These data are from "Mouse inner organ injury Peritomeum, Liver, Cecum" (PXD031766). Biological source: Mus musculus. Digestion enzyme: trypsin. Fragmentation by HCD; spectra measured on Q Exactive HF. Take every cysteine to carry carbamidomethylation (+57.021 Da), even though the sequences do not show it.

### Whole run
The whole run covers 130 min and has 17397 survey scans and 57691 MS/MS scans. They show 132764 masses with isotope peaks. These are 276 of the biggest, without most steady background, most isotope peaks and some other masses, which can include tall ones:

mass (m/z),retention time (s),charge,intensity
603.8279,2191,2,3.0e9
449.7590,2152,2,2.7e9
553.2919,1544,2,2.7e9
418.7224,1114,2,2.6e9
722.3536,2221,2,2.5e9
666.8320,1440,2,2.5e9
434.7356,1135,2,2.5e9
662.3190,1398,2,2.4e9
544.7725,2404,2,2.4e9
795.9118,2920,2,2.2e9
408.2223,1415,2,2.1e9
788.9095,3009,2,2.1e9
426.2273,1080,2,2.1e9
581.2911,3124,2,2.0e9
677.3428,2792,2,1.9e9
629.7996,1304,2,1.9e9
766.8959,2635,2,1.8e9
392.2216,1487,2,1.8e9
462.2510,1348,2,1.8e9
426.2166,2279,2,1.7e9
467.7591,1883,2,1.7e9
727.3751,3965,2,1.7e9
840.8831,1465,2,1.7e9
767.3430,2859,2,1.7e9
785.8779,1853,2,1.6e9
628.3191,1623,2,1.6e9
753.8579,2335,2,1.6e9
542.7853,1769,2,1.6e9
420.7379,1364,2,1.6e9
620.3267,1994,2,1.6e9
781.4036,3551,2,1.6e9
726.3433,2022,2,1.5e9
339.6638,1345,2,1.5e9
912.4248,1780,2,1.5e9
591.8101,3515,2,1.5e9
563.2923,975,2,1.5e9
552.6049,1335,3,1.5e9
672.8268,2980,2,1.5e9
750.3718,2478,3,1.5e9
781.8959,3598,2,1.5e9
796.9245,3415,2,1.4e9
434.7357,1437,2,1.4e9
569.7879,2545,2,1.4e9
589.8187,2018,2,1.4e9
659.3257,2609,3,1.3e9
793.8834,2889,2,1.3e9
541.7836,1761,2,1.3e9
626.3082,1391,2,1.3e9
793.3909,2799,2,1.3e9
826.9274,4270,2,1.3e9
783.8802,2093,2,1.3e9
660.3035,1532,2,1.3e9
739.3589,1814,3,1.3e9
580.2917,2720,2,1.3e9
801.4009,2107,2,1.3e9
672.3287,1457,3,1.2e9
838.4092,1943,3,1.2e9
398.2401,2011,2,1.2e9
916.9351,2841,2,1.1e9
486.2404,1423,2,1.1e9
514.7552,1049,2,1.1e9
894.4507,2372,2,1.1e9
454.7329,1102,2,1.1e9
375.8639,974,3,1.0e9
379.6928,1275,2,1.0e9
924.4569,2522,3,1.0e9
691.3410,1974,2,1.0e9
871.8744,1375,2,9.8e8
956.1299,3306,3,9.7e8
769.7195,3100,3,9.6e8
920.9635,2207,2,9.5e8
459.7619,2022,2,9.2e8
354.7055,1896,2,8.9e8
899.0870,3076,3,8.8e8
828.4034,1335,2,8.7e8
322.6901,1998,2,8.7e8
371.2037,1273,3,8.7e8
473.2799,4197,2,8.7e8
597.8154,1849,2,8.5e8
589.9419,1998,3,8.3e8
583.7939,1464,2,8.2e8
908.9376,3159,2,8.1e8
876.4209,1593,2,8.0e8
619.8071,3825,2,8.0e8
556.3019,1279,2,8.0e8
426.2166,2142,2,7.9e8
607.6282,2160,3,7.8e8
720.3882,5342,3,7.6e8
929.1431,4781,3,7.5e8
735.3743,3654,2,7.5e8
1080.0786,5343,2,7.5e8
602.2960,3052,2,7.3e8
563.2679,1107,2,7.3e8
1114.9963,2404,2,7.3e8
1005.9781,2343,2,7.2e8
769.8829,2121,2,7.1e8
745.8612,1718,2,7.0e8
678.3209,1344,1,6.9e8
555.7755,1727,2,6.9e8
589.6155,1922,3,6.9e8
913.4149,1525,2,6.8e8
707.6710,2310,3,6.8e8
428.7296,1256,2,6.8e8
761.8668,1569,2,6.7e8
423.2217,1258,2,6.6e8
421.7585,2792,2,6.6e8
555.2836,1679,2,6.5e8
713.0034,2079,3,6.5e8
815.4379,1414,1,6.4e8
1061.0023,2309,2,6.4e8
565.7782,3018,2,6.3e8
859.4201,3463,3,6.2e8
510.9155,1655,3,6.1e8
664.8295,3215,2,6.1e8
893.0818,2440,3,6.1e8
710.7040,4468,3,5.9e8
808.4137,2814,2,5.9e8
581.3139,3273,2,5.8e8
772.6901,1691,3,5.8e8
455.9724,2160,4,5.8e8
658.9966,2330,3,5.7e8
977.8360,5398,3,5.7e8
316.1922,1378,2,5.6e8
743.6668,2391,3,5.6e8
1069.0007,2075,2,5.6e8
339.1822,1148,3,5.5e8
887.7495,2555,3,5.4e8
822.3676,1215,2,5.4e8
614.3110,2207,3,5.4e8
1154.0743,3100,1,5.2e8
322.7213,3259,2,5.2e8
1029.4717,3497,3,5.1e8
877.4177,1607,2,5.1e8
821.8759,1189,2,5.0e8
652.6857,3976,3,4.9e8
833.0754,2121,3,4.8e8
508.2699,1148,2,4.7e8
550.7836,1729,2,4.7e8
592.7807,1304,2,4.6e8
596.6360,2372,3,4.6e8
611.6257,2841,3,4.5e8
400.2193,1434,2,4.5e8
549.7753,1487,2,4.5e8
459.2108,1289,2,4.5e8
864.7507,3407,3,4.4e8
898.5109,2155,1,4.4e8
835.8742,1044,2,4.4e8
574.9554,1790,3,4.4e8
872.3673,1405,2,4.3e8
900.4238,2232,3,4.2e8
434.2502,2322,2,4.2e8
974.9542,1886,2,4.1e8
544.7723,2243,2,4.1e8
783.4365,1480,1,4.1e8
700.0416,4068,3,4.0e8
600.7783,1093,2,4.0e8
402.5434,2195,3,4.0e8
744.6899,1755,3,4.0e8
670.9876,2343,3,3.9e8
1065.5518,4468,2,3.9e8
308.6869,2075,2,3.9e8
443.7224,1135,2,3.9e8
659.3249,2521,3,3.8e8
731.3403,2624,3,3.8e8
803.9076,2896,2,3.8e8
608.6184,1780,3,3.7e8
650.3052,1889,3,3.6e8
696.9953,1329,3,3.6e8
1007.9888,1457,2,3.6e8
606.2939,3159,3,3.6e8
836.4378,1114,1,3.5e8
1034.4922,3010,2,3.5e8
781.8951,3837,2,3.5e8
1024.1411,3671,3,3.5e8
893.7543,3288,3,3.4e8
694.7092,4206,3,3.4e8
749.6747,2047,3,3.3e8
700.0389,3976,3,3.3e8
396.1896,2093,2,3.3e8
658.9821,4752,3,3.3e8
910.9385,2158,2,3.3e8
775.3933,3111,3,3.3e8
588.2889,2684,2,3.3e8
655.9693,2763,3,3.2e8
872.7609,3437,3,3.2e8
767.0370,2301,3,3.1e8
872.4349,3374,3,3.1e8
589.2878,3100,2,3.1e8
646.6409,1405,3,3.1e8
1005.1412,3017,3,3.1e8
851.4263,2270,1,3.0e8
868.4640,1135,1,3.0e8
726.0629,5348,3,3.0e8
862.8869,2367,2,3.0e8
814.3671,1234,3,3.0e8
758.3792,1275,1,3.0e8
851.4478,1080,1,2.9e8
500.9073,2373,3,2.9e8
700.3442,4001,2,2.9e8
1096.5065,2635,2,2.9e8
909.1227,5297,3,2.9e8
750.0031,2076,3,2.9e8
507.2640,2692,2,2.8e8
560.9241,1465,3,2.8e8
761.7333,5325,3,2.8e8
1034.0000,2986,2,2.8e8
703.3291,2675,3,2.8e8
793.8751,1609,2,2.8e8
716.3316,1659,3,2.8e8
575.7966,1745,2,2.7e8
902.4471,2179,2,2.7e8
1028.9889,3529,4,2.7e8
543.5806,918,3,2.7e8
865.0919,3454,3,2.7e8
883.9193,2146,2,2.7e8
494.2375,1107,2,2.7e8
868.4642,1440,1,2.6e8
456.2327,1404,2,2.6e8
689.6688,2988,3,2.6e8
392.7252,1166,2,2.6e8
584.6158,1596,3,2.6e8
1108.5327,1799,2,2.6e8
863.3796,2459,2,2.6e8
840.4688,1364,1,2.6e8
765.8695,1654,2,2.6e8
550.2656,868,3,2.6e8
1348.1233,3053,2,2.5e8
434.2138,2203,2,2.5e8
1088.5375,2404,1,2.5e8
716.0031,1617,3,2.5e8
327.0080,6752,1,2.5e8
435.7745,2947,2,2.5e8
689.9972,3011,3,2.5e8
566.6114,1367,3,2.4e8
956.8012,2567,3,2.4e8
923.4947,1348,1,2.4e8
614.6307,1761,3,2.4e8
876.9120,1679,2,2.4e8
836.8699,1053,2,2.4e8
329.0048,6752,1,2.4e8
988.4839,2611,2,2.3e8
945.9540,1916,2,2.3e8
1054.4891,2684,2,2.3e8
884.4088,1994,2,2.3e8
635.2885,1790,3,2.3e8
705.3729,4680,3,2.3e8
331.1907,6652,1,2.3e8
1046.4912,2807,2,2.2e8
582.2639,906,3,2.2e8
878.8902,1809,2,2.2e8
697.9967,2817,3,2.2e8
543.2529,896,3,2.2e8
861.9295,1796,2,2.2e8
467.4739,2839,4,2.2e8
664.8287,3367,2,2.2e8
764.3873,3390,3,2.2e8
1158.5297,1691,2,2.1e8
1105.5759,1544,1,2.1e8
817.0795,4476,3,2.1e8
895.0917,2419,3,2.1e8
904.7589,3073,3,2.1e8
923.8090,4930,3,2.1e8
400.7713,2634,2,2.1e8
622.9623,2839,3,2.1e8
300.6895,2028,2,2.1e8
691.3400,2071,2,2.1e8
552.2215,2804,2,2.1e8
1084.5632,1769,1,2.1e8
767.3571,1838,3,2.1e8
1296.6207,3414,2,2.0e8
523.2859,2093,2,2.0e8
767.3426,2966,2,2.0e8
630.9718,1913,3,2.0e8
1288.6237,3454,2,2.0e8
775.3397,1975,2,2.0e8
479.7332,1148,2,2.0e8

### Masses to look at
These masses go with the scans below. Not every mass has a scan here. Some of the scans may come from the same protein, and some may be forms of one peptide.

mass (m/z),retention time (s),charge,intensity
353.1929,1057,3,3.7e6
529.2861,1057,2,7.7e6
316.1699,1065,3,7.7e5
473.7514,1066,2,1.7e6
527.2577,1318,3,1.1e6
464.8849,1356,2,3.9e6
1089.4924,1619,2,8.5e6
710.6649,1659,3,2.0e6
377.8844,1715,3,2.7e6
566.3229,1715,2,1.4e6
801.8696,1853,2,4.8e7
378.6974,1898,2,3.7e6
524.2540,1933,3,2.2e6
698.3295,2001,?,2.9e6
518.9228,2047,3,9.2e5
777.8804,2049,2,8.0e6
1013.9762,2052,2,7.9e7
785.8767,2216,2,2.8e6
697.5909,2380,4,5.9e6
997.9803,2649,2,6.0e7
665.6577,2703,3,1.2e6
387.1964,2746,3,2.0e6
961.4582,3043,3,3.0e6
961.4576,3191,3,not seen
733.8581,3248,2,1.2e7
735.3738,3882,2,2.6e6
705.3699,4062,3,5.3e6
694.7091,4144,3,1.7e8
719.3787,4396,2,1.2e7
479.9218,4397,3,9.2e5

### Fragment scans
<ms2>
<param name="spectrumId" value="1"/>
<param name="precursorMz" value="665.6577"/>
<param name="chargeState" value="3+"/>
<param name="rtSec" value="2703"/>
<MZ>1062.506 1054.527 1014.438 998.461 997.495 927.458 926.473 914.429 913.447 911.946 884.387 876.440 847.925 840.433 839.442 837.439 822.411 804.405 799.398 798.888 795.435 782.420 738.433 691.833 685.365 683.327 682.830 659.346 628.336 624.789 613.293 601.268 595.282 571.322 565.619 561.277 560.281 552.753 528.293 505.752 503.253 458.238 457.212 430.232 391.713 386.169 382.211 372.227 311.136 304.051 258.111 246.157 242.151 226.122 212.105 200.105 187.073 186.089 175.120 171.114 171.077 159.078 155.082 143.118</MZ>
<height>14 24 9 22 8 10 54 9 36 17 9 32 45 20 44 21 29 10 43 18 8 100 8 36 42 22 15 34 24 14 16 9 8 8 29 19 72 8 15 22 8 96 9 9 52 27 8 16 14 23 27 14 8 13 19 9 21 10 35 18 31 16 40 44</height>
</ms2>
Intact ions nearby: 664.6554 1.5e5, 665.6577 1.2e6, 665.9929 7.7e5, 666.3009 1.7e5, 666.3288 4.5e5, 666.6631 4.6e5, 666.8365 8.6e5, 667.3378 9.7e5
Marked peaks:
175.120 → y_1 +R
458.238 → y_4 +PGE
571.322 → y_5 +L
628.336 → y_6 +G
685.365 → y_7 +G
782.420 → y_8 +P
391.713 → y_8++
839.442 → y_9 +G
926.473 → y_10 +S
997.495 → y_11 +A
1054.527 → y_12 +G
691.833 → y_16++
187.073 → b_2 +GE
258.111 → b_3 +A
386.169 → b_5 +GA
613.293 → b_8 +VGA
998.461 → b_13
822.411 → y_9-NH3
682.830 → y_16-H2O++
683.327 → y_16-NH3++
595.282 → b_8-H2O
159.078 → a_2
143.118 → int. AV-CO
155.082 → int. GP
171.077 → int. P(ox)G
171.114 → int. AV
200.105 → int. AGA
212.105 → int. GPG
First choice: GEAGAVGAP(ox)GSAGASGPGGLPGER
Reliability: 70%
Alternatives: something else, probability 30%

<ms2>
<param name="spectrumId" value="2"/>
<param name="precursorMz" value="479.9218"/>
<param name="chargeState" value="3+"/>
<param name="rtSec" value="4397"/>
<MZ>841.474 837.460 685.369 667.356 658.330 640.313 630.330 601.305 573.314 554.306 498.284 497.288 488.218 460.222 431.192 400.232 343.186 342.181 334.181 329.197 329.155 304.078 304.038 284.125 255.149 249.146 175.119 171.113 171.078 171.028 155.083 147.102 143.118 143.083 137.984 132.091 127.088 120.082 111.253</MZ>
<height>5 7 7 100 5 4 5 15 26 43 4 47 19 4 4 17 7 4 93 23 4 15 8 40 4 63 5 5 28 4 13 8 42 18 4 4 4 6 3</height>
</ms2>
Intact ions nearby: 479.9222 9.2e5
Marked peaks:
175.119 → y_1 +R
329.197 → y_3 +GP
400.232 → y_4 +A
497.288 → y_5 +P
249.146 → y_5++
554.306 → y_6 +G
667.356 → y_7 +P(ox)
334.181 → y_7++
837.460 → y_9 +GL
171.113 → b_2 +GL
601.305 → b_6
658.330 → b_7 +G
255.149 → y_2-NH3
640.313 → b_7-H2O
143.118 → a_2
630.330 → a_7
127.088 → int. PG-CO
143.083 → int. P(ox)G-CO
155.083 → int. PG
171.078 → int. P(ox)G
284.125 → int. PGE
431.192 → int. PGEF
488.218 → int. PGEFG
120.082 → imm. F
First choice: GLPGEFGLP(ox)GPAGPR
Reliability: 90%
Alternatives: none close

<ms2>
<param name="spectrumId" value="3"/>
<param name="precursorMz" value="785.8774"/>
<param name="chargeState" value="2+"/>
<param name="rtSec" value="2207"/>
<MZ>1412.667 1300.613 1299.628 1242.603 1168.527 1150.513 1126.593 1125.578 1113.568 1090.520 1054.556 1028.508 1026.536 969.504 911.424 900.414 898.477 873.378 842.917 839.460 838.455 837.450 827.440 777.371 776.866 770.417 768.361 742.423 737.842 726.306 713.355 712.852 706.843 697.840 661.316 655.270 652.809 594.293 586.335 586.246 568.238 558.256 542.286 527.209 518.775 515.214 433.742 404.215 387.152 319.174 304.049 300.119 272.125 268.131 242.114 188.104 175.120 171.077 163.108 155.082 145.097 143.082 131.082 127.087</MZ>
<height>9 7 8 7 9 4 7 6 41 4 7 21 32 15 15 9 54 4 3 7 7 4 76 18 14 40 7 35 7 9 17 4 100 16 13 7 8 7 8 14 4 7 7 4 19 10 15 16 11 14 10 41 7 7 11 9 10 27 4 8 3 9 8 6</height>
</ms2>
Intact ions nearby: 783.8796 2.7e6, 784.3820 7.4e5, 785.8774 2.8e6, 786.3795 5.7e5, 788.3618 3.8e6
Marked peaks:
175.120 → y_1 +R
319.174 → y_3 +GS
586.335 → y_6 +GPI
770.417 → y_8 +PS
827.440 → y_9 +G
898.477 → y_10 +A
1026.536 → y_12 +GA
1113.568 → y_13 +S
1242.603 → y_14 +E
1299.628 → y_15 +G
706.843 → y_16++ +P(ox)
272.125 → b_3 +GTP(ox)
697.840 → y_16-H2O++
527.209 → b_6-H2O
655.270 → b_8-H2O
726.306 → b_9-H2O
131.082 → a_2
776.866 → parent-H2O++
777.371 → parent-NH3++
127.087 → int. GP-CO
143.082 → int. AA
155.082 → int. GP
171.077 → int. P(ox)G
242.114 → int. GPS
300.119 → int. P(ox)GE
387.152 → int. P(ox)GES
515.214 → int. P(ox)GESGA
First choice: GTP(ox)GESGAAGPSGPIGSR
Reliability: 90%
Alternatives: none close

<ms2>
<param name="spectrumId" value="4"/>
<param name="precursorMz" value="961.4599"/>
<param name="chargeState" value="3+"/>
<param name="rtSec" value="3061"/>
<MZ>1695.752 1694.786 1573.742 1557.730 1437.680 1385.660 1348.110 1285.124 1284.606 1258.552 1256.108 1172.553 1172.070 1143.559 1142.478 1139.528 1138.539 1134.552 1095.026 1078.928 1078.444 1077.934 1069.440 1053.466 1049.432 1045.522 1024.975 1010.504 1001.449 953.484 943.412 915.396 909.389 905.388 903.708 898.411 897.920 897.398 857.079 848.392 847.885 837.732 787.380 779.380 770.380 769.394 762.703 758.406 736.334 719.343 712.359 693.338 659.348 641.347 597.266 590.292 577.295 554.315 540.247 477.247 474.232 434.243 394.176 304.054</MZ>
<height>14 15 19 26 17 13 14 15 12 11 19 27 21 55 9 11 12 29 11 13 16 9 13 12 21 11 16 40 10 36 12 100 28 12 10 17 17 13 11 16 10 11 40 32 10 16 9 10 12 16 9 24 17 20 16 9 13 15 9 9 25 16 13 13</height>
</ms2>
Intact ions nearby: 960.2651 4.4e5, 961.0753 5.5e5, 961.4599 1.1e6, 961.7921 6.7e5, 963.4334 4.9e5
Marked peaks:
474.232 → y_4
659.348 → y_6 +GK
758.406 → y_7 +V
1045.522 → y_10 +TGE
1573.742 → y_16
787.380 → y_16++
1095.026 → y_22++
1143.559 → y_23++ +P
1172.070 → y_24++ +G
1256.108 → y_26++ +PA
1284.606 → y_27++ +G
540.247 → b_6
597.266 → b_7 +G
1139.528 → b_12
641.347 → y_6-H2O
1385.660 → y_14-H2O
693.338 → y_14-H2O++
1134.552 → y_23-H2O++
First choice: GEQGPAGPP(ox)GFQGLP(ox)GP(ox)SGTTGEVGKP(ox)GER
Reliability: 35%
Alternatives: something else, probability 65%

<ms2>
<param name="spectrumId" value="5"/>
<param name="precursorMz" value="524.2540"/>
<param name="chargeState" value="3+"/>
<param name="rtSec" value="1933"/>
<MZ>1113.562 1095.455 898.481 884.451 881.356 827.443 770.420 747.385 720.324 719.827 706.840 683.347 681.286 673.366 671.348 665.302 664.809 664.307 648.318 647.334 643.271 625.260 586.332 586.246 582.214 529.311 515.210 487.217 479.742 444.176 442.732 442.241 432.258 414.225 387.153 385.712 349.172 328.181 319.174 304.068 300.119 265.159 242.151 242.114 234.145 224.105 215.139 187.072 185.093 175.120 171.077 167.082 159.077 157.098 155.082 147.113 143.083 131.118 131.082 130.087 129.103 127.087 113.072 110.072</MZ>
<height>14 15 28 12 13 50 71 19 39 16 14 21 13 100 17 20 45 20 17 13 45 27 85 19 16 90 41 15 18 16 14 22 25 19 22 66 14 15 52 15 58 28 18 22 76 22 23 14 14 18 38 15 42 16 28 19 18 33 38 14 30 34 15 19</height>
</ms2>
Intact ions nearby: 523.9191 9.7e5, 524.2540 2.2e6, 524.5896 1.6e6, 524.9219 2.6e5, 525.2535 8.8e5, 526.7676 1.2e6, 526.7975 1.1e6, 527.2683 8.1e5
The same neutral mass as scan 3, in a different charge state, but 5 min earlier. Recurring here: that scan's y_1, y_3, y_6, y_8, y_9, y_10, y_13 and y_16++.
Marked peaks:
175.120 → y_1 +R
319.174 → y_3 +GS
432.258 → y_4 +I
529.311 → y_5 +P
265.159 → y_5++
586.332 → y_6 +G
673.366 → y_7 +S
770.420 → y_8 +P
385.712 → y_8++
827.443 → y_9 +G
414.225 → y_9++
898.481 → y_10 +A
1113.562 → y_13 +SGA
706.840 → y_16++ +P(ox)GE
159.077 → b_2 +GT
328.181 → y_7-H2O++
131.082 → a_2
127.087 → int. GP-CO
143.083 → int. AA
155.082 → int. GP
157.098 → int. PS-CO
167.082 → int. PS-H2O
171.077 → int. P(ox)G
185.093 → int. PS
187.072 → int. GE
224.105 → int. GPS-H2O
242.114 → int. GPS
300.119 → int. P(ox)GE
387.153 → int. P(ox)GES
444.176 → int. P(ox)GESG
515.210 → int. P(ox)GESGA
First choice: GTP(ox)GESGAAGPSGPIGSR
Reliability: 65%
Alternatives: something else, probability 35%

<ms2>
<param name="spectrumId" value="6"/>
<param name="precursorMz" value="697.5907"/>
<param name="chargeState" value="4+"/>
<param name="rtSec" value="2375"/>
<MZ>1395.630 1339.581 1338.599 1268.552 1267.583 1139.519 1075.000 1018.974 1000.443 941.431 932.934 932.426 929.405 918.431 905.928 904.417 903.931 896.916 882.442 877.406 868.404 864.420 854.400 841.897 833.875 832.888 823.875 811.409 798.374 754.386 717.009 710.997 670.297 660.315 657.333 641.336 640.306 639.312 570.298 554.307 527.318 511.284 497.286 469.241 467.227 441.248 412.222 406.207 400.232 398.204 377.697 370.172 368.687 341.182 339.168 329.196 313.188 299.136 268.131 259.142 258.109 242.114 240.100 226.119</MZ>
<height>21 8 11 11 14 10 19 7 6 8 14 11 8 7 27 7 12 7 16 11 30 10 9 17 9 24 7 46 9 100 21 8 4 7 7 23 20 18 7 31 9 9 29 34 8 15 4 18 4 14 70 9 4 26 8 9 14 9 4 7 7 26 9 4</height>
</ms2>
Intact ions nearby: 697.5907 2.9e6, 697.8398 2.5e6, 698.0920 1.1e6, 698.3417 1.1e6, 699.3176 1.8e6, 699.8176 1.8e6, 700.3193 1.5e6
Marked peaks:
329.196 → y_3 +GPR
400.232 → y_4 +A
497.286 → y_5 +P
554.307 → y_6 +G
641.336 → y_7 +S
754.386 → y_8 +P(ox)
377.697 → y_8++
811.409 → y_9 +G
406.207 → y_9++
882.442 → y_10 +A
1267.583 → y_15
798.374 → y_18++ +GDR
841.897 → y_19++ +S
877.406 → y_20++ +A
905.928 → y_21++ +G
941.431 → y_22++ +A
660.315 → y_23+++ +P
1075.000 → y_25++ +P(ox)G
717.009 → y_25+++
341.182 → b_4
412.222 → b_5 +A
511.284 → b_6 +V
368.687 → y_8-H2O++
864.420 → y_10-H2O
832.888 → y_19-H2O++
868.404 → y_20-H2O++
896.916 → y_21-H2O++
932.426 → y_22-H2O++
932.934 → y_22-NH3++
313.188 → a_4
226.119 → int. GPA
240.100 → int. GEA-H2O
242.114 → int. P(ox)GA
258.109 → int. GEA
268.131 → int. P(ox)GP
299.136 → int. GAP(ox)G
339.168 → int. AP(ox)GP
398.204 → int. P(ox)GAVG
467.227 → int. P(ox)GPAGA
469.241 → int. P(ox)GAVGA
First choice: GIP(ox)GAVGAP(ox)GPAGASGDRGEAGAAGP(ox)SGPAGPR
Reliability: 60%
Alternatives: something else, probability 40%

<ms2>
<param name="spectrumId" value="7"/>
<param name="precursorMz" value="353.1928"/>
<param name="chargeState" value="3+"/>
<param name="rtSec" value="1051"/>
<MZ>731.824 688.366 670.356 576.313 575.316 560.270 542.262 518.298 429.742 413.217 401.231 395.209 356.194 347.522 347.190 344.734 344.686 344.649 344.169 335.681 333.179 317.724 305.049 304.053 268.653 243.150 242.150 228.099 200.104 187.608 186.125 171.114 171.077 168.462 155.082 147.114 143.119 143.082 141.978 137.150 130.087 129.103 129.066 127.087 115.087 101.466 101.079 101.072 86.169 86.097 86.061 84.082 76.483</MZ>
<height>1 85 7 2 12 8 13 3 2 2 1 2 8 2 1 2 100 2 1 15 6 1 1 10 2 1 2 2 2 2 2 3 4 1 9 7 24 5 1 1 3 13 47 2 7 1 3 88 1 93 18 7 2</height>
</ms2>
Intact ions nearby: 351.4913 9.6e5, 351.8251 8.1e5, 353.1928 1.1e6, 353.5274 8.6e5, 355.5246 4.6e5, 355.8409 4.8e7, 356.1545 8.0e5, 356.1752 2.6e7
Marked peaks:
147.114 → y_1 +K
333.179 → y_3 +GE
518.298 → y_5 +GK
575.316 → y_6 +G
688.366 → y_7 +P(ox)
344.686 → y_7++
401.231 → y_8++ +I
429.742 → y_9++ +G
129.066 → b_2 +GA
200.104 → b_3 +A
129.103 → y_1-H2O
130.087 → y_1-NH3
670.356 → y_7-H2O
335.681 → y_7-H2O++
101.072 → a_2
347.190 → parent-H2O+++
347.522 → parent-NH3+++
115.087 → int. AA-CO
143.082 → int. AA
143.119 → int. GI-CO
171.077 → int. P(ox)G
171.114 → int. GI
186.125 → int. GK
228.099 → int. P(ox)GG
242.150 → int. AGI
356.194 → int. P(ox)GGK
413.217 → int. P(ox)GGKG
542.262 → int. P(ox)GGKGE
84.082 → imm. K-NH3
86.097 → imm. L/I
First choice: GAAGIP(ox)GGKGEK
Reliability: 90%
Alternatives: none close

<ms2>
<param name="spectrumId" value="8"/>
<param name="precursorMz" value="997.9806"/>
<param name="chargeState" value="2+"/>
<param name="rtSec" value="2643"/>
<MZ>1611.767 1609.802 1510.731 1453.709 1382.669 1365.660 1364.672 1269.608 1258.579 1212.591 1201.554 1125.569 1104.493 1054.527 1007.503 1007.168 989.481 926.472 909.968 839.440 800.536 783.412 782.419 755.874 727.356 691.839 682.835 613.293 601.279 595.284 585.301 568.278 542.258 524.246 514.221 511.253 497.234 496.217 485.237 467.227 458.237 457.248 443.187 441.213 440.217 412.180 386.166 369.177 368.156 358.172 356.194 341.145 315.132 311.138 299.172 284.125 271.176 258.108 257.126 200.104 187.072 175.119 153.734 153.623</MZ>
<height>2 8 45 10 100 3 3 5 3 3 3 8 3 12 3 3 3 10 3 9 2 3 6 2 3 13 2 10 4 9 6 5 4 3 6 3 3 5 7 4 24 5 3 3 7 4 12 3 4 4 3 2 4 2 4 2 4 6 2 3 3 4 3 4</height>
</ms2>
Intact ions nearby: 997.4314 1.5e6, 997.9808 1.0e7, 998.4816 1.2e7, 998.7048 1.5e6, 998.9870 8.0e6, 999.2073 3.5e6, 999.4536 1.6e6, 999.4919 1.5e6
Marked peaks:
175.119 → y_1 +R
458.237 → y_4 +PGE
782.419 → y_8
839.440 → y_9 +G
926.472 → y_10 +S
1054.527 → y_12 +GA
1125.569 → y_13 +A
1212.591 → y_14 +S
1382.669 → y_16 +P(ox)G
691.839 → y_16++
1453.709 → y_17 +A
727.356 → y_17++
1510.731 → y_18 +G
755.874 → y_18++
1609.802 → y_19 +V
187.072 → b_2 +GE
258.108 → b_3 +A
315.132 → b_4 +G
386.166 → b_5 +A
485.237 → b_6 +V
542.258 → b_7 +G
613.293 → b_8 +A
441.213 → y_4-NH3
682.835 → y_16-H2O++
368.156 → b_5-H2O
467.227 → b_6-H2O
524.246 → b_7-H2O
595.284 → b_8-H2O
358.172 → a_5
585.301 → a_8
200.104 → int. AGA
284.125 → int. PGE
299.172 → int. AGAV
First choice: GEAGAVGAP(ox)GSAGASGPGGLPGER
Reliability: 75%
Alternatives: something else, probability 25%

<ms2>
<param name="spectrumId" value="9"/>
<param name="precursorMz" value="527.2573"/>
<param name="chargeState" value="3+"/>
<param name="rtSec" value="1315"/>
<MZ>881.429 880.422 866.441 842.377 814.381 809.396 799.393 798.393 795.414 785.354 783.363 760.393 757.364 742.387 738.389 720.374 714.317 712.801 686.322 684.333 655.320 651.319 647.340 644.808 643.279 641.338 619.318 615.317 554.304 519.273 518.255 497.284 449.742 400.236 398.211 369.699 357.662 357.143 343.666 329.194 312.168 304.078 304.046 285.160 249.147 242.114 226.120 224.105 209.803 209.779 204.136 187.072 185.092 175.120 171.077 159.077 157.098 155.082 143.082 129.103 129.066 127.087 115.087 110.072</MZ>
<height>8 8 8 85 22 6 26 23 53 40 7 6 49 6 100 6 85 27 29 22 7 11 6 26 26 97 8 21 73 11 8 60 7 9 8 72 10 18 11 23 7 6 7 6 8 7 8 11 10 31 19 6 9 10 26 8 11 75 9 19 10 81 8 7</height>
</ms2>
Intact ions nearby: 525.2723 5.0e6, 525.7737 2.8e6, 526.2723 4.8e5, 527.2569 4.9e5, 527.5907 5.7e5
Marked peaks:
175.120 → y_1 +R
329.194 → y_3 +GP
400.236 → y_4 +A
497.284 → y_5 +P
249.147 → y_5++
554.304 → y_6 +G
641.338 → y_7 +S
738.389 → y_8 +P
369.699 → y_8++
795.414 → y_9 +G
398.211 → y_9++
866.441 → y_10 +A
643.279 → b_7
714.317 → b_8 +A
357.662 → b_8++
785.354 → b_9 +A
842.377 → b_10 +G
312.168 → y_3-NH3
720.374 → y_8-H2O
686.322 → a_8
757.364 → a_9
814.381 → a_10
115.087 → int. AA-CO
127.087 → int. GP-CO
129.066 → int. AG
143.082 → int. AA
155.082 → int. GP
157.098 → int. PS-CO
159.077 → int. GE-CO
185.092 → int. PS
187.072 → int. GE
224.105 → int. GPS-H2O
226.120 → int. AGP
242.114 → int. GPS
First choice: GDRGEAGAAGPSGPAGPR
Reliability: 99%
Alternatives: none close

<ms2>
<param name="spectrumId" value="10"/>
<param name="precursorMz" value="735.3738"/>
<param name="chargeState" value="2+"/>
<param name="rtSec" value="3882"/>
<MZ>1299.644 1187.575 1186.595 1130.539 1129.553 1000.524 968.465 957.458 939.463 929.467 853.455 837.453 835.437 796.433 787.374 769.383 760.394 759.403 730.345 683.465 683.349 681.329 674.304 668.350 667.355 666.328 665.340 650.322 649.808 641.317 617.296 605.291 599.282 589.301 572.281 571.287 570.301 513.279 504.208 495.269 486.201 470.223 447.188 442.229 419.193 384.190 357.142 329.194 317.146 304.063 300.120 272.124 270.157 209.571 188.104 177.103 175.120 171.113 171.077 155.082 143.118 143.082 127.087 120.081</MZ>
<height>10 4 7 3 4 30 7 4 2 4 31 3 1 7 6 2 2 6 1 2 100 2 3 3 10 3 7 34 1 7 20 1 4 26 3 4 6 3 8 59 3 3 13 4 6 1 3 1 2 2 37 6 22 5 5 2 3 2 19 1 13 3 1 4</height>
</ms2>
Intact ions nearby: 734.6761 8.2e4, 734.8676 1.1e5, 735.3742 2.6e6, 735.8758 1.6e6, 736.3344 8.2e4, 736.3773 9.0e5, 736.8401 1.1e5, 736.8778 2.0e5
Compared with scan 2, this peptide measures about 31.99 Da heavier. The peaks in common include that scan's b_2, y_1 and y_3.
Marked peaks:
175.120 → y_1 +R
329.194 → y_3 +GP
513.279 → y_5 +P(ox)A
570.301 → y_6 +G
683.349 → y_7 +P(ox)
796.433 → y_8 +L
853.455 → y_9 +G
1000.524 → y_10 +F
1186.595 → y_12 +GE
1299.644 → y_13 +P(ox)
650.322 → y_13++
171.113 → b_2 +GL
470.223 → b_5 +P(ox)GE
617.296 → b_6 +F
666.328 → y_7-NH3
641.317 → y_13-H2O++
599.282 → b_6-H2O
769.383 → b_8-H2O
939.463 → b_10-H2O
143.118 → a_2
442.229 → a_5
589.301 → a_6
127.087 → int. GP-CO
143.082 → int. P(ox)G-CO
155.082 → int. GP
171.077 → int. P(ox)G
300.120 → int. P(ox)GE
447.188 → int. P(ox)GEF
504.208 → int. P(ox)GEFG
120.081 → imm. F
First choice: GLP(ox)GEFGLP(ox)GP(ox)AGPR
Reliability: 70%
Alternatives: something else, probability 30%

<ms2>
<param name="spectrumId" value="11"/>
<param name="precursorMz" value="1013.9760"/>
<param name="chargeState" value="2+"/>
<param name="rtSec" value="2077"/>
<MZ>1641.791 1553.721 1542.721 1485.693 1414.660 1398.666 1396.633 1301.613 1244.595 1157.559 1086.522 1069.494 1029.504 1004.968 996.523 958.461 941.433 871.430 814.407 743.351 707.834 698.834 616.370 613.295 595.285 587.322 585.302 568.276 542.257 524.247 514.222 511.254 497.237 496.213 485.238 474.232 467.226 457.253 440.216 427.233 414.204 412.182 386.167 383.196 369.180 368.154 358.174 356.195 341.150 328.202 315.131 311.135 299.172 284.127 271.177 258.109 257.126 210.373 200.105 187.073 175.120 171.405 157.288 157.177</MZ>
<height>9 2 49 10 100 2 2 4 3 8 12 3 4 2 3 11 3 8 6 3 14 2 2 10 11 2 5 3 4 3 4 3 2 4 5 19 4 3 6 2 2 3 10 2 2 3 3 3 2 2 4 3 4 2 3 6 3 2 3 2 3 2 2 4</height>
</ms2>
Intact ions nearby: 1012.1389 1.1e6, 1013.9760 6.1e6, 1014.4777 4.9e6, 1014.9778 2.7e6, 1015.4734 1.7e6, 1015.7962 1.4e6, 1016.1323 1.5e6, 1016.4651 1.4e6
Marked peaks:
175.120 → y_1 +R
474.232 → y_4 +P(ox)GE
587.322 → y_5 +L
814.407 → y_8 +P(ox)GG
871.430 → y_9 +G
958.461 → y_10 +S
1029.504 → y_11 +A
1086.522 → y_12 +G
1157.559 → y_13 +A
1244.595 → y_14 +S
1301.613 → y_15 +G
1414.660 → y_16 +P(ox)
707.834 → y_16++
1485.693 → y_17 +A
743.351 → y_17++
1542.721 → y_18 +G
1641.791 → y_19 +V
187.073 → b_2 +GE
258.109 → b_3 +A
315.131 → b_4 +G
386.167 → b_5 +A
485.238 → b_6 +V
542.257 → b_7 +G
613.295 → b_8 +A
941.433 → b_12
1069.494 → b_14 +GA
1553.721 → b_20
698.834 → y_16-H2O++
368.154 → b_5-H2O
467.226 → b_6-H2O
524.247 → b_7-H2O
595.285 → b_8-H2O
358.174 → a_5
585.302 → a_8
1004.968 → parent-H2O++
200.105 → int. AGA
299.172 → int. AGAV
511.254 → int. P(ox)GGLP(ox)G
First choice: GEAGAVGAP(ox)GSAGASGP(ox)GGLP(ox)GER
Reliability: 75%
Alternatives: something else, probability 25%

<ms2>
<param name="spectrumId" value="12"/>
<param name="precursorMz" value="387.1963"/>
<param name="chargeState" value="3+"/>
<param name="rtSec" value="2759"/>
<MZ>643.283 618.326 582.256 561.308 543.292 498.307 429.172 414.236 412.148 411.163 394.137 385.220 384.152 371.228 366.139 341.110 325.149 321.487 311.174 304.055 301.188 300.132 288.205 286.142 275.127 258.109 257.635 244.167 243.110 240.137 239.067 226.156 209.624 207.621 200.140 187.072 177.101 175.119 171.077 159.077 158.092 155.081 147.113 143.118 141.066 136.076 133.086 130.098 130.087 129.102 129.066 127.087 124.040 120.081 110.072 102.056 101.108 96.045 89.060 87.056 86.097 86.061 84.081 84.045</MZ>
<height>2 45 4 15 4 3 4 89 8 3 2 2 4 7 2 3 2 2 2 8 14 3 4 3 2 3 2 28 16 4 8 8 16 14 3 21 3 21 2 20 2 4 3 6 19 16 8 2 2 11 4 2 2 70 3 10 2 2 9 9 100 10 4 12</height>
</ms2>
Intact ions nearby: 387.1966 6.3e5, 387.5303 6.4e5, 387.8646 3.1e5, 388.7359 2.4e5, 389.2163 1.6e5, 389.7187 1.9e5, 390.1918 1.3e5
Marked peaks:
147.113 → y_1 +K
244.167 → y_2 +P
301.188 → y_3 +G
414.236 → y_4 +P(ox)
207.621 → y_4++
561.308 → y_5 +F
618.326 → y_6 +G
187.072 → b_2 +GE
258.109 → b_3 +A
429.172 → b_5 +GN
129.102 → y_1-H2O
130.087 → y_1-NH3
226.156 → y_2-H2O
411.163 → b_5-H2O
412.148 → b_5-NH3
582.256 → b_7-NH3
159.077 → a_2
127.087 → int. GP-CO
129.066 → int. AG
155.081 → int. GP
171.077 → int. P(ox)G
243.110 → int. AGN
84.045 → imm. E-H2O
84.081 → imm. K-NH3
86.097 → imm. L/I
87.056 → imm. N
101.108 → imm. K
102.056 → imm. E
120.081 → imm. F
First choice: GEAGNIGFP(ox)GPK
Reliability: 90%
Alternatives: none close

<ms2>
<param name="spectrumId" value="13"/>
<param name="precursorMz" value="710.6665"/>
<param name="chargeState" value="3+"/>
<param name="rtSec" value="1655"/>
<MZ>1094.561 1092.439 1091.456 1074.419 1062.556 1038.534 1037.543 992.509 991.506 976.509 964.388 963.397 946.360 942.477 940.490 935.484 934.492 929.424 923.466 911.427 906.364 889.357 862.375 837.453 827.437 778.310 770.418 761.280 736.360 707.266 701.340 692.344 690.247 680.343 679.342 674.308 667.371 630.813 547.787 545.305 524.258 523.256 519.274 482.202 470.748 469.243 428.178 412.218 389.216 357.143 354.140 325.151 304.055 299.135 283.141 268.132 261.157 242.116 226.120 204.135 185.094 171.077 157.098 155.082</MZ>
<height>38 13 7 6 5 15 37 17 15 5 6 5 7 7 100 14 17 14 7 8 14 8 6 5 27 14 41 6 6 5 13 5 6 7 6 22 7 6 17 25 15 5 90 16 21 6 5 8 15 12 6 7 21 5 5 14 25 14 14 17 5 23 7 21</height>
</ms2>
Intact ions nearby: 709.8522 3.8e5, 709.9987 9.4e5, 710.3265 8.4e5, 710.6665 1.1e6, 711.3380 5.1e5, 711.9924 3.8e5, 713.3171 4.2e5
Marked peaks:
204.135 → y_2 +GK
261.157 → y_3 +G
389.216 → y_4 +Q
545.305 → y_6 +GV
770.418 → y_8 +PQ
827.437 → y_9 +G
940.490 → y_10 +P(ox)
470.748 → y_10++
1037.543 → y_11 +P
519.274 → y_11++
1094.561 → y_12 +G
547.787 → y_12++
226.120 → b_3 +GAP
283.141 → b_4 +G
923.466 → y_10-NH3
155.082 → int. PG
157.098 → int. GV
171.077 → int. P(ox)G
268.132 → int. GPP(ox)
325.151 → int. GPP(ox)G
First choice: GAPGPDGNNGAQGPP(ox)GPQGVQGGK
Reliability: 40%
Alternatives: something else, probability 60%

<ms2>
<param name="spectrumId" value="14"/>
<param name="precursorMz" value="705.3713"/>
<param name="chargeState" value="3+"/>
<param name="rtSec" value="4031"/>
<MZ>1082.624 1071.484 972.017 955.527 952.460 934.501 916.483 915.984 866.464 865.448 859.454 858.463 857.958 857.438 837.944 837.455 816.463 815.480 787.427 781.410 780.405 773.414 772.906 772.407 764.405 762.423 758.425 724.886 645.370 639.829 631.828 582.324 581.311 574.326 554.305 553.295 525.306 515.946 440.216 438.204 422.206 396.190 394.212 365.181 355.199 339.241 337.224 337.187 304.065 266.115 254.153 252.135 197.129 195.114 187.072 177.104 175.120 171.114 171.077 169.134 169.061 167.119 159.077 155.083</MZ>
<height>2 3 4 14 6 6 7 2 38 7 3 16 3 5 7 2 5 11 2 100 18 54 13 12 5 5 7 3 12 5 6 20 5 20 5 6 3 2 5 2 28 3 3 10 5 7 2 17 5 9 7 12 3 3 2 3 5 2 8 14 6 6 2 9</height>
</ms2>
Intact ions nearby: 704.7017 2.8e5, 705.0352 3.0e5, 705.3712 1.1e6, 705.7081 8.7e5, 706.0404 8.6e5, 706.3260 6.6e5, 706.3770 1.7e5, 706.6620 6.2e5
Marked peaks:
175.120 → y_1 +R
554.305 → y_6
837.455 → y_9 +GP(ox)I
582.324 → y_12++ +GRP(ox)
639.829 → y_13++ +D
724.886 → y_15++ +GI
781.410 → y_16++ +P(ox)
837.944 → y_17++ +L
866.464 → y_18++ +G
915.984 → y_19++ +V
187.072 → b_2 +EG
440.216 → b_5 +PVG
553.295 → b_6 +L
857.958 → b_18++
772.407 → y_16-H2O++
772.906 → y_16-NH3++
857.438 → y_18-H2O++
955.527 → y_20-H2O++
169.061 → b_2-H2O
266.115 → b_3-H2O
365.181 → b_4-H2O
422.206 → b_5-H2O
159.077 → a_2
525.306 → a_6
155.083 → int. GP
169.134 → int. PV-CO
171.077 → int. P(ox)G
171.114 → int. GL
197.129 → int. PV
254.153 → int. GPV
First choice: EGPVGLP(ox)GIDGRP(ox)GP(ox)IGPAGPR
Reliability: 70%
Alternatives: something else, probability 30%

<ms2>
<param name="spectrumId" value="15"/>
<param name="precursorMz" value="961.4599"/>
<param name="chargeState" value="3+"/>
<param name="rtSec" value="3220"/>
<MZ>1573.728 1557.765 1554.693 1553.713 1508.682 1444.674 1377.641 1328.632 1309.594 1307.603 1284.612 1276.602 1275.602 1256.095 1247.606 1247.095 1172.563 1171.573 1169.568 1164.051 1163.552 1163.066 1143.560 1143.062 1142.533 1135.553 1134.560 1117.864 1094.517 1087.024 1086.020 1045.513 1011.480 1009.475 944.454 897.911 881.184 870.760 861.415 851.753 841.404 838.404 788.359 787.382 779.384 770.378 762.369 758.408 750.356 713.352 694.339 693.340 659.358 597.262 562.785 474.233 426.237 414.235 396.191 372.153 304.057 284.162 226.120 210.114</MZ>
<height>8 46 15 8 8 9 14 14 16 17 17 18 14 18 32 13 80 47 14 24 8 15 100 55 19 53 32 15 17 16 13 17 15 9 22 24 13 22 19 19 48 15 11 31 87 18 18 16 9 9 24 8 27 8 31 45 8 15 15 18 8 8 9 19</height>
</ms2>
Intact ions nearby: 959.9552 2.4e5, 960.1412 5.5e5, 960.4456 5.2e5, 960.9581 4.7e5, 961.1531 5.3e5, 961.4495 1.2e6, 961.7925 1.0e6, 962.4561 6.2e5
Marked peaks:
474.233 → y_4
659.358 → y_6 +GK
758.408 → y_7 +V
1045.513 → y_10 +TGE
694.339 → y_14++
1444.674 → y_15 +G
1557.765 → y_16 +P(ox)
779.384 → y_16++
1087.024 → y_22++
1143.560 → y_23++ +P(ox)
1256.095 → y_26++ +PAG
1284.612 → y_27++ +G
372.153 → b_4
597.262 → b_7 +PAG
770.378 → y_16-H2O++
1134.560 → y_23-H2O++
1163.066 → y_24-H2O++
1163.552 → y_24-NH3++
1247.095 → y_26-H2O++
1247.606 → y_26-NH3++
1275.602 → y_27-H2O++
1307.603 → b_14-H2O
284.162 → int. GLP(ox)
414.235 → int. EVGK
First choice: GEQGPAGP(ox)P(ox)GFQGLP(ox)GPSGTTGEVGKP(ox)GER
Reliability: 20%
Alternatives: GEQGP(ox)AGPP(ox)GFQGLP(ox)GPSGTTGEVGKP(ox)GER, probability 20%; something else, probability 60%

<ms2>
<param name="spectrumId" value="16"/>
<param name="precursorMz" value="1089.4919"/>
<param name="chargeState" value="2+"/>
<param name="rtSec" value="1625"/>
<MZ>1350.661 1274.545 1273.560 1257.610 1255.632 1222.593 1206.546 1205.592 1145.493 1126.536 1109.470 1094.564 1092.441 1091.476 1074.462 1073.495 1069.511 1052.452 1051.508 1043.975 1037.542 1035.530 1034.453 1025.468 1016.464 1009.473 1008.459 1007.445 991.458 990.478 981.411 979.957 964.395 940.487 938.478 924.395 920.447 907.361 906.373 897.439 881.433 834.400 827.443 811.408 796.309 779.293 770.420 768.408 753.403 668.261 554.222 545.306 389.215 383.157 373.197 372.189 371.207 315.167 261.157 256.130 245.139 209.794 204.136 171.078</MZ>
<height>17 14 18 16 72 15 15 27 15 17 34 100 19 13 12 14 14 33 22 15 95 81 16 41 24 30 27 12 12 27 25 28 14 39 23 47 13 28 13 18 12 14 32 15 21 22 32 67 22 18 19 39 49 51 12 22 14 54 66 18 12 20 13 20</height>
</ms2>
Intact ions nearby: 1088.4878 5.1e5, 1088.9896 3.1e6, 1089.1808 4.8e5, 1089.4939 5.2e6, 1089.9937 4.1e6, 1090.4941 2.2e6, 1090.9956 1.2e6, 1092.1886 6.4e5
Marked peaks:
204.136 → y_2 +GK
261.157 → y_3 +G
389.215 → y_4 +Q
545.306 → y_6 +GV
1069.511 → y_11
1126.536 → y_12 +G
834.400 → y_18++
1025.468 → y_22++
796.309 → b_9
924.395 → b_11 +GA
1052.452 → b_12 +Q
1109.470 → b_13 +G
371.207 → y_4-H2O
372.189 → y_4-NH3
1016.464 → y_22-H2O++
779.293 → b_9-NH3
906.373 → b_11-H2O
907.361 → b_11-NH3
1092.441 → b_13-NH3
383.157 → int. P(ox)GPD
554.222 → int. P(ox)GPDGN
First choice: GAP(ox)GPDGNNGAQGP(ox)P(ox)GP(ox)QGVQGGK
Reliability: 35%
Alternatives: something else, probability 65%

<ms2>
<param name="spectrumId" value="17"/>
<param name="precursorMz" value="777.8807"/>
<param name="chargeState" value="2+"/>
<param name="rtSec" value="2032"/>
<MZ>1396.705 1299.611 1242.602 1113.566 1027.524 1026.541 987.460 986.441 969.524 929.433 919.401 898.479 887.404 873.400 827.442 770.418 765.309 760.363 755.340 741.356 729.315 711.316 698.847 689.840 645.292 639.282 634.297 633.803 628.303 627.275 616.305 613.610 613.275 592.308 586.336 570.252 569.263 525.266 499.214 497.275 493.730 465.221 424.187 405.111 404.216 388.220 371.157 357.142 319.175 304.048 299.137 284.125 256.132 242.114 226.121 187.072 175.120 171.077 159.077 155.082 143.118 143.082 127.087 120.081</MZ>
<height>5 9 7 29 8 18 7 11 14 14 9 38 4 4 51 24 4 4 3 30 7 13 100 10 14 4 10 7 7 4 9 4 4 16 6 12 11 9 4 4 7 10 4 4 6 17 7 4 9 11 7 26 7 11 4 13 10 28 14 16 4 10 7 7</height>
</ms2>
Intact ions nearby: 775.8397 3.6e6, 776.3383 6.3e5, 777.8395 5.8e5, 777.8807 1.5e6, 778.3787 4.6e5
Compared with scan 3, the neutral mass is about 15.99 Da lighter. Recurring here: scan 3's y_3, y_6, y_8, y_9, y_10, y_12, y_13 and y_14. Moved by the same mass, divided by the ion's charge: scan 3's b_3 to 256.132, y_16++ to 698.847.
Marked peaks:
175.120 → y_1 +R
319.175 → y_3 +GS
586.336 → y_6 +GPI
770.418 → y_8 +PS
827.442 → y_9 +G
898.479 → y_10 +A
969.524 → y_11 +A
1026.541 → y_12 +G
1113.566 → y_13 +S
1242.602 → y_14 +E
1396.705 → y_16 +PG
698.847 → y_16++
159.077 → b_2 +GT
256.132 → b_3 +P
689.840 → y_16-H2O++
424.187 → b_5-H2O
639.282 → b_8-H2O
127.087 → int. PG-CO
143.082 → int. AA
155.082 → int. PG
187.072 → int. GE
226.121 → int. AGP
242.114 → int. GPS
284.125 → int. PGE
299.137 → int. GPSG
371.157 → int. PGES
499.214 → int. PGESGA
First choice: GTPGESGAAGPSGPIGSR
Reliability: 99%
Alternatives: none close

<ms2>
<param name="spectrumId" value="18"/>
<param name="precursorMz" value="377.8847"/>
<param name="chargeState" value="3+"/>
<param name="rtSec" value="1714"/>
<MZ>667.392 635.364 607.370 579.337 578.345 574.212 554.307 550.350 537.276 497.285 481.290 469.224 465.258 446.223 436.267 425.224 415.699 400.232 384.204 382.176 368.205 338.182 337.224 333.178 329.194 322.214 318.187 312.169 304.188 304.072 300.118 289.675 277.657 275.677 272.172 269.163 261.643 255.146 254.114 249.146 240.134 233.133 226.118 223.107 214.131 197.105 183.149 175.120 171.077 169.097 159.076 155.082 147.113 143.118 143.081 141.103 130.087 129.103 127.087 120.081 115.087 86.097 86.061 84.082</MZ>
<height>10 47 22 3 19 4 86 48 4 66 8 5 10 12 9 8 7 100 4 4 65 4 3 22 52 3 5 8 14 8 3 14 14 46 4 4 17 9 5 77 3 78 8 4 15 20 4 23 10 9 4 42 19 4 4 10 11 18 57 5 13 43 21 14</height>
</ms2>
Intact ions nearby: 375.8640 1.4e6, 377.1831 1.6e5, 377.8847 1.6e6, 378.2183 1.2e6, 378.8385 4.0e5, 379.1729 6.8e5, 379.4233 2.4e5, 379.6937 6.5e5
Marked peaks:
175.120 → y_1 +R
272.172 → y_2 +P
329.194 → y_3 +G
400.232 → y_4 +A
497.285 → y_5 +P
249.146 → y_5++
554.307 → y_6 +G
277.657 → y_6++
667.392 → y_7 +I
214.131 → b_2 +GR
368.205 → b_4 +PG
465.258 → b_5 +P
233.133 → b_5++
578.345 → b_6 +I
289.675 → b_6++
635.364 → b_7 +G
318.187 → b_7++
255.146 → y_2-NH3
312.169 → y_3-NH3
537.276 → y_6-NH3
197.105 → b_2-NH3
550.350 → a_6
607.370 → a_7
127.087 → int. PG-CO
141.103 → int. PA-CO
155.082 → int. PG
169.097 → int. PA
226.118 → int. GPA
86.097 → imm. L/I
First choice: GRPGPIGPAGPR
Reliability: 99%
Alternatives: none close

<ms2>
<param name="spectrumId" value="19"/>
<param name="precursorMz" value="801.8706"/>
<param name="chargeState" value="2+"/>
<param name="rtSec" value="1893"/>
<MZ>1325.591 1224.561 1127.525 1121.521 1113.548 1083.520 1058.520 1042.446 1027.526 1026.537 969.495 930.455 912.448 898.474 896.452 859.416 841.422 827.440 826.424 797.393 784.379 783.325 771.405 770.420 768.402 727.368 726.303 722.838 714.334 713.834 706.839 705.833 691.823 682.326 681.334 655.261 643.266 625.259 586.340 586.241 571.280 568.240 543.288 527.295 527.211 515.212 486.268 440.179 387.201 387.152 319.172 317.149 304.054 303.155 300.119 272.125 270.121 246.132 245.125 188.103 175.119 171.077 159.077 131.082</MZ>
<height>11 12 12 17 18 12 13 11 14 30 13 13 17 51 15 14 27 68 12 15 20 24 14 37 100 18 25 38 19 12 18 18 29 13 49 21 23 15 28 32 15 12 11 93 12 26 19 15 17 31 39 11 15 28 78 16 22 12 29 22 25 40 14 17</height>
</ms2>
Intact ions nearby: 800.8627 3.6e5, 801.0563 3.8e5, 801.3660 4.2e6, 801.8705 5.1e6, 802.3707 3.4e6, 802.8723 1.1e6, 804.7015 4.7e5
Marked peaks:
175.119 → y_1 +R
319.172 → y_3 +GS
859.416 → y_9
930.455 → y_10 +A
1058.520 → y_12 +GA
722.838 → y_16++
159.077 → b_2 +GT
272.125 → b_3 +P(ox)
245.125 → y_2-NH3
527.295 → y_5-H2O
841.422 → y_9-H2O
912.448 → y_10-H2O
1127.525 → y_13-H2O
713.834 → y_16-H2O++
714.334 → y_16-NH3++
440.179 → b_5-H2O
527.211 → b_6-H2O
655.261 → b_8-H2O
726.303 → b_9-H2O
783.325 → b_10-H2O
131.082 → a_2
300.119 → int. P(ox)GE
387.152 → int. P(ox)GES
515.212 → int. P(ox)GESGA
First choice: GTP(ox)GESGAAGP(ox)SGP(ox)IGSR
Reliability: 40%
Alternatives: something else, probability 60%

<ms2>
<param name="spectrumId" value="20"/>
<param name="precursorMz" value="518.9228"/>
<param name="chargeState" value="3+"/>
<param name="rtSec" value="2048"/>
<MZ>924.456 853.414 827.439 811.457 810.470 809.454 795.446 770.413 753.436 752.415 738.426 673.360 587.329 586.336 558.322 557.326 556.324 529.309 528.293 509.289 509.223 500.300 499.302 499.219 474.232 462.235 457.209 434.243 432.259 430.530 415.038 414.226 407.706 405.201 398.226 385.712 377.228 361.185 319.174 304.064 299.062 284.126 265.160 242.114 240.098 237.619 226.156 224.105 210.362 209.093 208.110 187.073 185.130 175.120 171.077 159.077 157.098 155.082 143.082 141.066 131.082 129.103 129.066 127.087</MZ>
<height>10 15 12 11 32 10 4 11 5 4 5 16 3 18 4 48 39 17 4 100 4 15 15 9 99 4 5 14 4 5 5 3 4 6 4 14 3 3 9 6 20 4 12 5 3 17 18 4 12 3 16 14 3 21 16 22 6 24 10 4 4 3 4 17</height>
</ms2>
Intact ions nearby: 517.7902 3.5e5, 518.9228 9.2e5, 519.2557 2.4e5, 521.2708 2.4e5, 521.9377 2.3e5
The same neutral mass as scan 17, at another charge and at about the same time. The peaks in common include that scan's b_2, y_1, y_3, y_6, y_8 and y_9.
Marked peaks:
175.120 → y_1 +R
319.174 → y_3 +GS
432.259 → y_4 +I
529.309 → y_5 +P
265.160 → y_5++
586.336 → y_6 +G
673.360 → y_7 +S
770.413 → y_8 +P
385.712 → y_8++
827.439 → y_9 +G
414.226 → y_9++
159.077 → b_2 +GT
752.415 → y_8-H2O
141.066 → b_2-H2O
131.082 → a_2
First choice: GTPGESGAAGPSGPIGSR
Reliability: 99%
Alternatives: none close

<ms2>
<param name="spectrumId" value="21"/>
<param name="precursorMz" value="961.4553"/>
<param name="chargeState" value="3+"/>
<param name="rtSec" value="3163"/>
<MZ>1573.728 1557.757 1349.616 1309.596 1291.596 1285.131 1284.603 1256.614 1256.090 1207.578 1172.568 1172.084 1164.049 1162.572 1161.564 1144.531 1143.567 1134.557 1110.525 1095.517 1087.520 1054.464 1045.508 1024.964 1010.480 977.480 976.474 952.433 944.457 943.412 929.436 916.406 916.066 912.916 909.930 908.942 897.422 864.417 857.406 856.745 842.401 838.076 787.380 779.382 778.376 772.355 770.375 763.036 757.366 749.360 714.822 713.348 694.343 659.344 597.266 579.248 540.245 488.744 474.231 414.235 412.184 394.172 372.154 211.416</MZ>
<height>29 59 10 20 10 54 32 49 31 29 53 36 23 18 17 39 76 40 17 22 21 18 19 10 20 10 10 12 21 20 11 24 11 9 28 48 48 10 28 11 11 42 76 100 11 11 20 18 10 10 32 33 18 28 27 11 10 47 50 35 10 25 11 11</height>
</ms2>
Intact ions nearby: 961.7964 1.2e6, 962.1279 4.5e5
Marked peaks:
474.231 → y_4
659.344 → y_6 +GK
1045.508 → y_10
694.343 → y_14++
1557.757 → y_16 +P(ox)G
779.382 → y_16++
864.417 → y_18++ +GL
1143.567 → y_23++
1172.084 → y_24++ +G
1207.578 → y_25++ +A
1256.090 → y_26++ +P
1284.603 → y_27++ +G
856.745 → y_27+++
372.154 → b_4
540.245 → b_6 +PA
597.266 → b_7 +G
770.375 → y_16-H2O++
1134.557 → y_23-H2O++
579.248 → b_7-H2O
412.184 → int. EQGP
414.235 → int. EVGK
First choice: GEQGPAGP(ox)P(ox)GFQGLP(ox)GPSGTTGEVGKP(ox)GER
Reliability: 35%
Alternatives: something else, probability 65%

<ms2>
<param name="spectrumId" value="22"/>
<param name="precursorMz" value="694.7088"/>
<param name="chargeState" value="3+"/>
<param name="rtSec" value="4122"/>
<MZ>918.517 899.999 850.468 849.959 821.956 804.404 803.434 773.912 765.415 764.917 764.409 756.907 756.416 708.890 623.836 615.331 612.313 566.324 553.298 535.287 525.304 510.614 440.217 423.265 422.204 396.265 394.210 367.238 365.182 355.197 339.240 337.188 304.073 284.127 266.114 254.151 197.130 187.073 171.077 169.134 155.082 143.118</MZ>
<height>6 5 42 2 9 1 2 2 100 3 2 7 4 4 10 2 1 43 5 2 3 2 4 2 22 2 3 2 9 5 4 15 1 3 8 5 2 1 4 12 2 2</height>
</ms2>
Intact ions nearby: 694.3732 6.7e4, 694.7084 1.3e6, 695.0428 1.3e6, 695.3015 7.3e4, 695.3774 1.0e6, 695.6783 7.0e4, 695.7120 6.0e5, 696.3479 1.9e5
Marked peaks:
918.517 → y_10
566.324 → y_12++ +GR
623.836 → y_13++ +D
708.890 → y_15++ +GI
765.415 → y_16++ +P(ox)
821.956 → y_17++ +L
850.468 → y_18++ +G
899.999 → y_19++ +V
187.073 → b_2 +EG
284.127 → b_3 +P
440.217 → b_5 +VG
553.298 → b_6 +L
764.917 → b_16++
615.331 → y_13-NH3++
756.416 → y_16-H2O++
756.907 → y_16-NH3++
266.114 → b_3-H2O
365.182 → b_4-H2O
422.204 → b_5-H2O
535.287 → b_6-H2O
525.304 → a_6
155.082 → int. GP
169.134 → int. PV-CO
171.077 → int. P(ox)G
197.130 → int. PV
254.151 → int. GPV
612.313 → int. P(ox)GIDGR
First choice: EGPVGLP(ox)GIDGRPGPIGPAGPR
Reliability: 40%
Alternatives: something else, probability 60%

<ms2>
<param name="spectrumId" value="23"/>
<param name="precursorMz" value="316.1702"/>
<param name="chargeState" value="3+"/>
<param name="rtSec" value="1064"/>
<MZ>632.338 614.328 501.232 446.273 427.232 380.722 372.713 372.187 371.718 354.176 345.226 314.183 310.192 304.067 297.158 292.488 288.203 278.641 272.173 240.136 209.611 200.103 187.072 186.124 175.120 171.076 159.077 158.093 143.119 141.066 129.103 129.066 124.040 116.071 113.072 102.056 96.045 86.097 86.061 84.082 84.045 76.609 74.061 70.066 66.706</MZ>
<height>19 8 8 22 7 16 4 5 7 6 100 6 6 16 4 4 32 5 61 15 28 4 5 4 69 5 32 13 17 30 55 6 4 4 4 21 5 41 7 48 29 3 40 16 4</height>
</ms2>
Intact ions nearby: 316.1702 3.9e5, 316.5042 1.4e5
Marked peaks:
175.120 → y_1 +R
288.203 → y_2 +L
345.226 → y_3 +G
446.273 → y_4 +T
632.338 → y_6 +GE
380.722 → y_7++ +K
187.072 → b_2 +GE
372.187 → b_4 +KG
501.232 → b_5 +E
158.093 → y_1-NH3
614.328 → y_6-H2O
371.718 → y_7-H2O++
297.158 → b_3-H2O
354.176 → b_4-H2O
159.077 → a_2
186.124 → int. KG
74.061 → imm. T
84.045 → imm. E-H2O
84.082 → imm. K-NH3
86.097 → imm. L/I
102.056 → imm. E
First choice: GEKGETGLR
Reliability: 99%
Alternatives: none close

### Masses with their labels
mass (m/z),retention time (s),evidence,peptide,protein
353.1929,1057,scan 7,GAAGIP(ox)GGKGEK,Col1a2
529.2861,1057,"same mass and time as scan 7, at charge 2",GAAGIP(ox)GGKGEK,Col1a2
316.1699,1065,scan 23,GEKGETGLR,Col1a2
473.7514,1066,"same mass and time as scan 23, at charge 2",GEKGETGLR,Col1a2
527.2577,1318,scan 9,GDRGEAGAAGPSGPAGPR,Col1a2
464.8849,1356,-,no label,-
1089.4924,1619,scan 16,GAP(ox)GPDGNNGAQGP(ox)P(ox)GP(ox)QGVQGGK (only a guess),"Col1a2, if the peptide is right"
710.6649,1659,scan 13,GAPGPDGNNGAQGPP(ox)GPQGVQGGK (only a guess),"Col1a2, if the peptide is right"
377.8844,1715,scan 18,GRPGPIGPAGPR,Col1a2
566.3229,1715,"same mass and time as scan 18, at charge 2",GRPGPIGPAGPR,Col1a2
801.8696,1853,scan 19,GTP(ox)GESGAAGP(ox)SGP(ox)IGSR (only a guess),"Col1a2, if the peptide is right"
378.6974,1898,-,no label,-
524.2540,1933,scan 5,GTP(ox)GESGAAGPSGPIGSR (uncertain),"Col1a2, if the peptide is right"
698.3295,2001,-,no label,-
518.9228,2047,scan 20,GTPGESGAAGPSGPIGSR,Col1a2
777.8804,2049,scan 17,GTPGESGAAGPSGPIGSR,Col1a2
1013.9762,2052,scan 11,GEAGAVGAP(ox)GSAGASGP(ox)GGLP(ox)GER (uncertain),"Col1a2, if the peptide is right"
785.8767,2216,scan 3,GTP(ox)GESGAAGPSGPIGSR,Col1a2
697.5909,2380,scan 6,GIP(ox)GAVGAP(ox)GPAGASGDRGEAGAAGP(ox)SGPAGPR (uncertain),"Col1a2, if the peptide is right"
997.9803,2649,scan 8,GEAGAVGAP(ox)GSAGASGPGGLPGER (uncertain),"Col1a2, if the peptide is right"
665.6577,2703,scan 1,GEAGAVGAP(ox)GSAGASGPGGLPGER (uncertain),"Col1a2, if the peptide is right"
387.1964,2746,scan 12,GEAGNIGFP(ox)GPK,Col1a2
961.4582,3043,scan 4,GEQGPAGPP(ox)GFQGLP(ox)GP(ox)SGTTGEVGKP(ox)GER (only a guess),"Col1a2, if the peptide is right"
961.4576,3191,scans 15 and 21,GEQGPAGP(ox)P(ox)GFQGLP(ox)GPSGTTGEVGKP(ox)GER (only a guess),"Col1a2, if the peptide is right"
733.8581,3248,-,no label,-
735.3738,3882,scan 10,GLP(ox)GEFGLP(ox)GP(ox)AGPR (uncertain),"Col1a2, if the peptide is right"
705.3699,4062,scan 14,EGPVGLP(ox)GIDGRP(ox)GP(ox)IGPAGPR (uncertain),"Col1a2, if the peptide is right"
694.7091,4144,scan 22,EGPVGLP(ox)GIDGRPGPIGPAGPR (only a guess),"Col1a2, if the peptide is right"
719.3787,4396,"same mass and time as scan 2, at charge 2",GLPGEFGLP(ox)GPAGPR,Col1a2
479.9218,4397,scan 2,GLPGEFGLP(ox)GPAGPR,Col1a2

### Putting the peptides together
- Scans 2, 3, 7, 9, 12, 17, 18, 20 and 23: 7 peptides of Collagen alpha-2(I) chain (Col1a2, Q01149). These scans cover residues 481-504, 580-594, 598-615, 652-669 and 697-714 of its 1372 residues. Scans 1, 4, 5, 6, 8, 10, 11, 13, 14, 15, 16, 19, 21 and 22 may belong here too.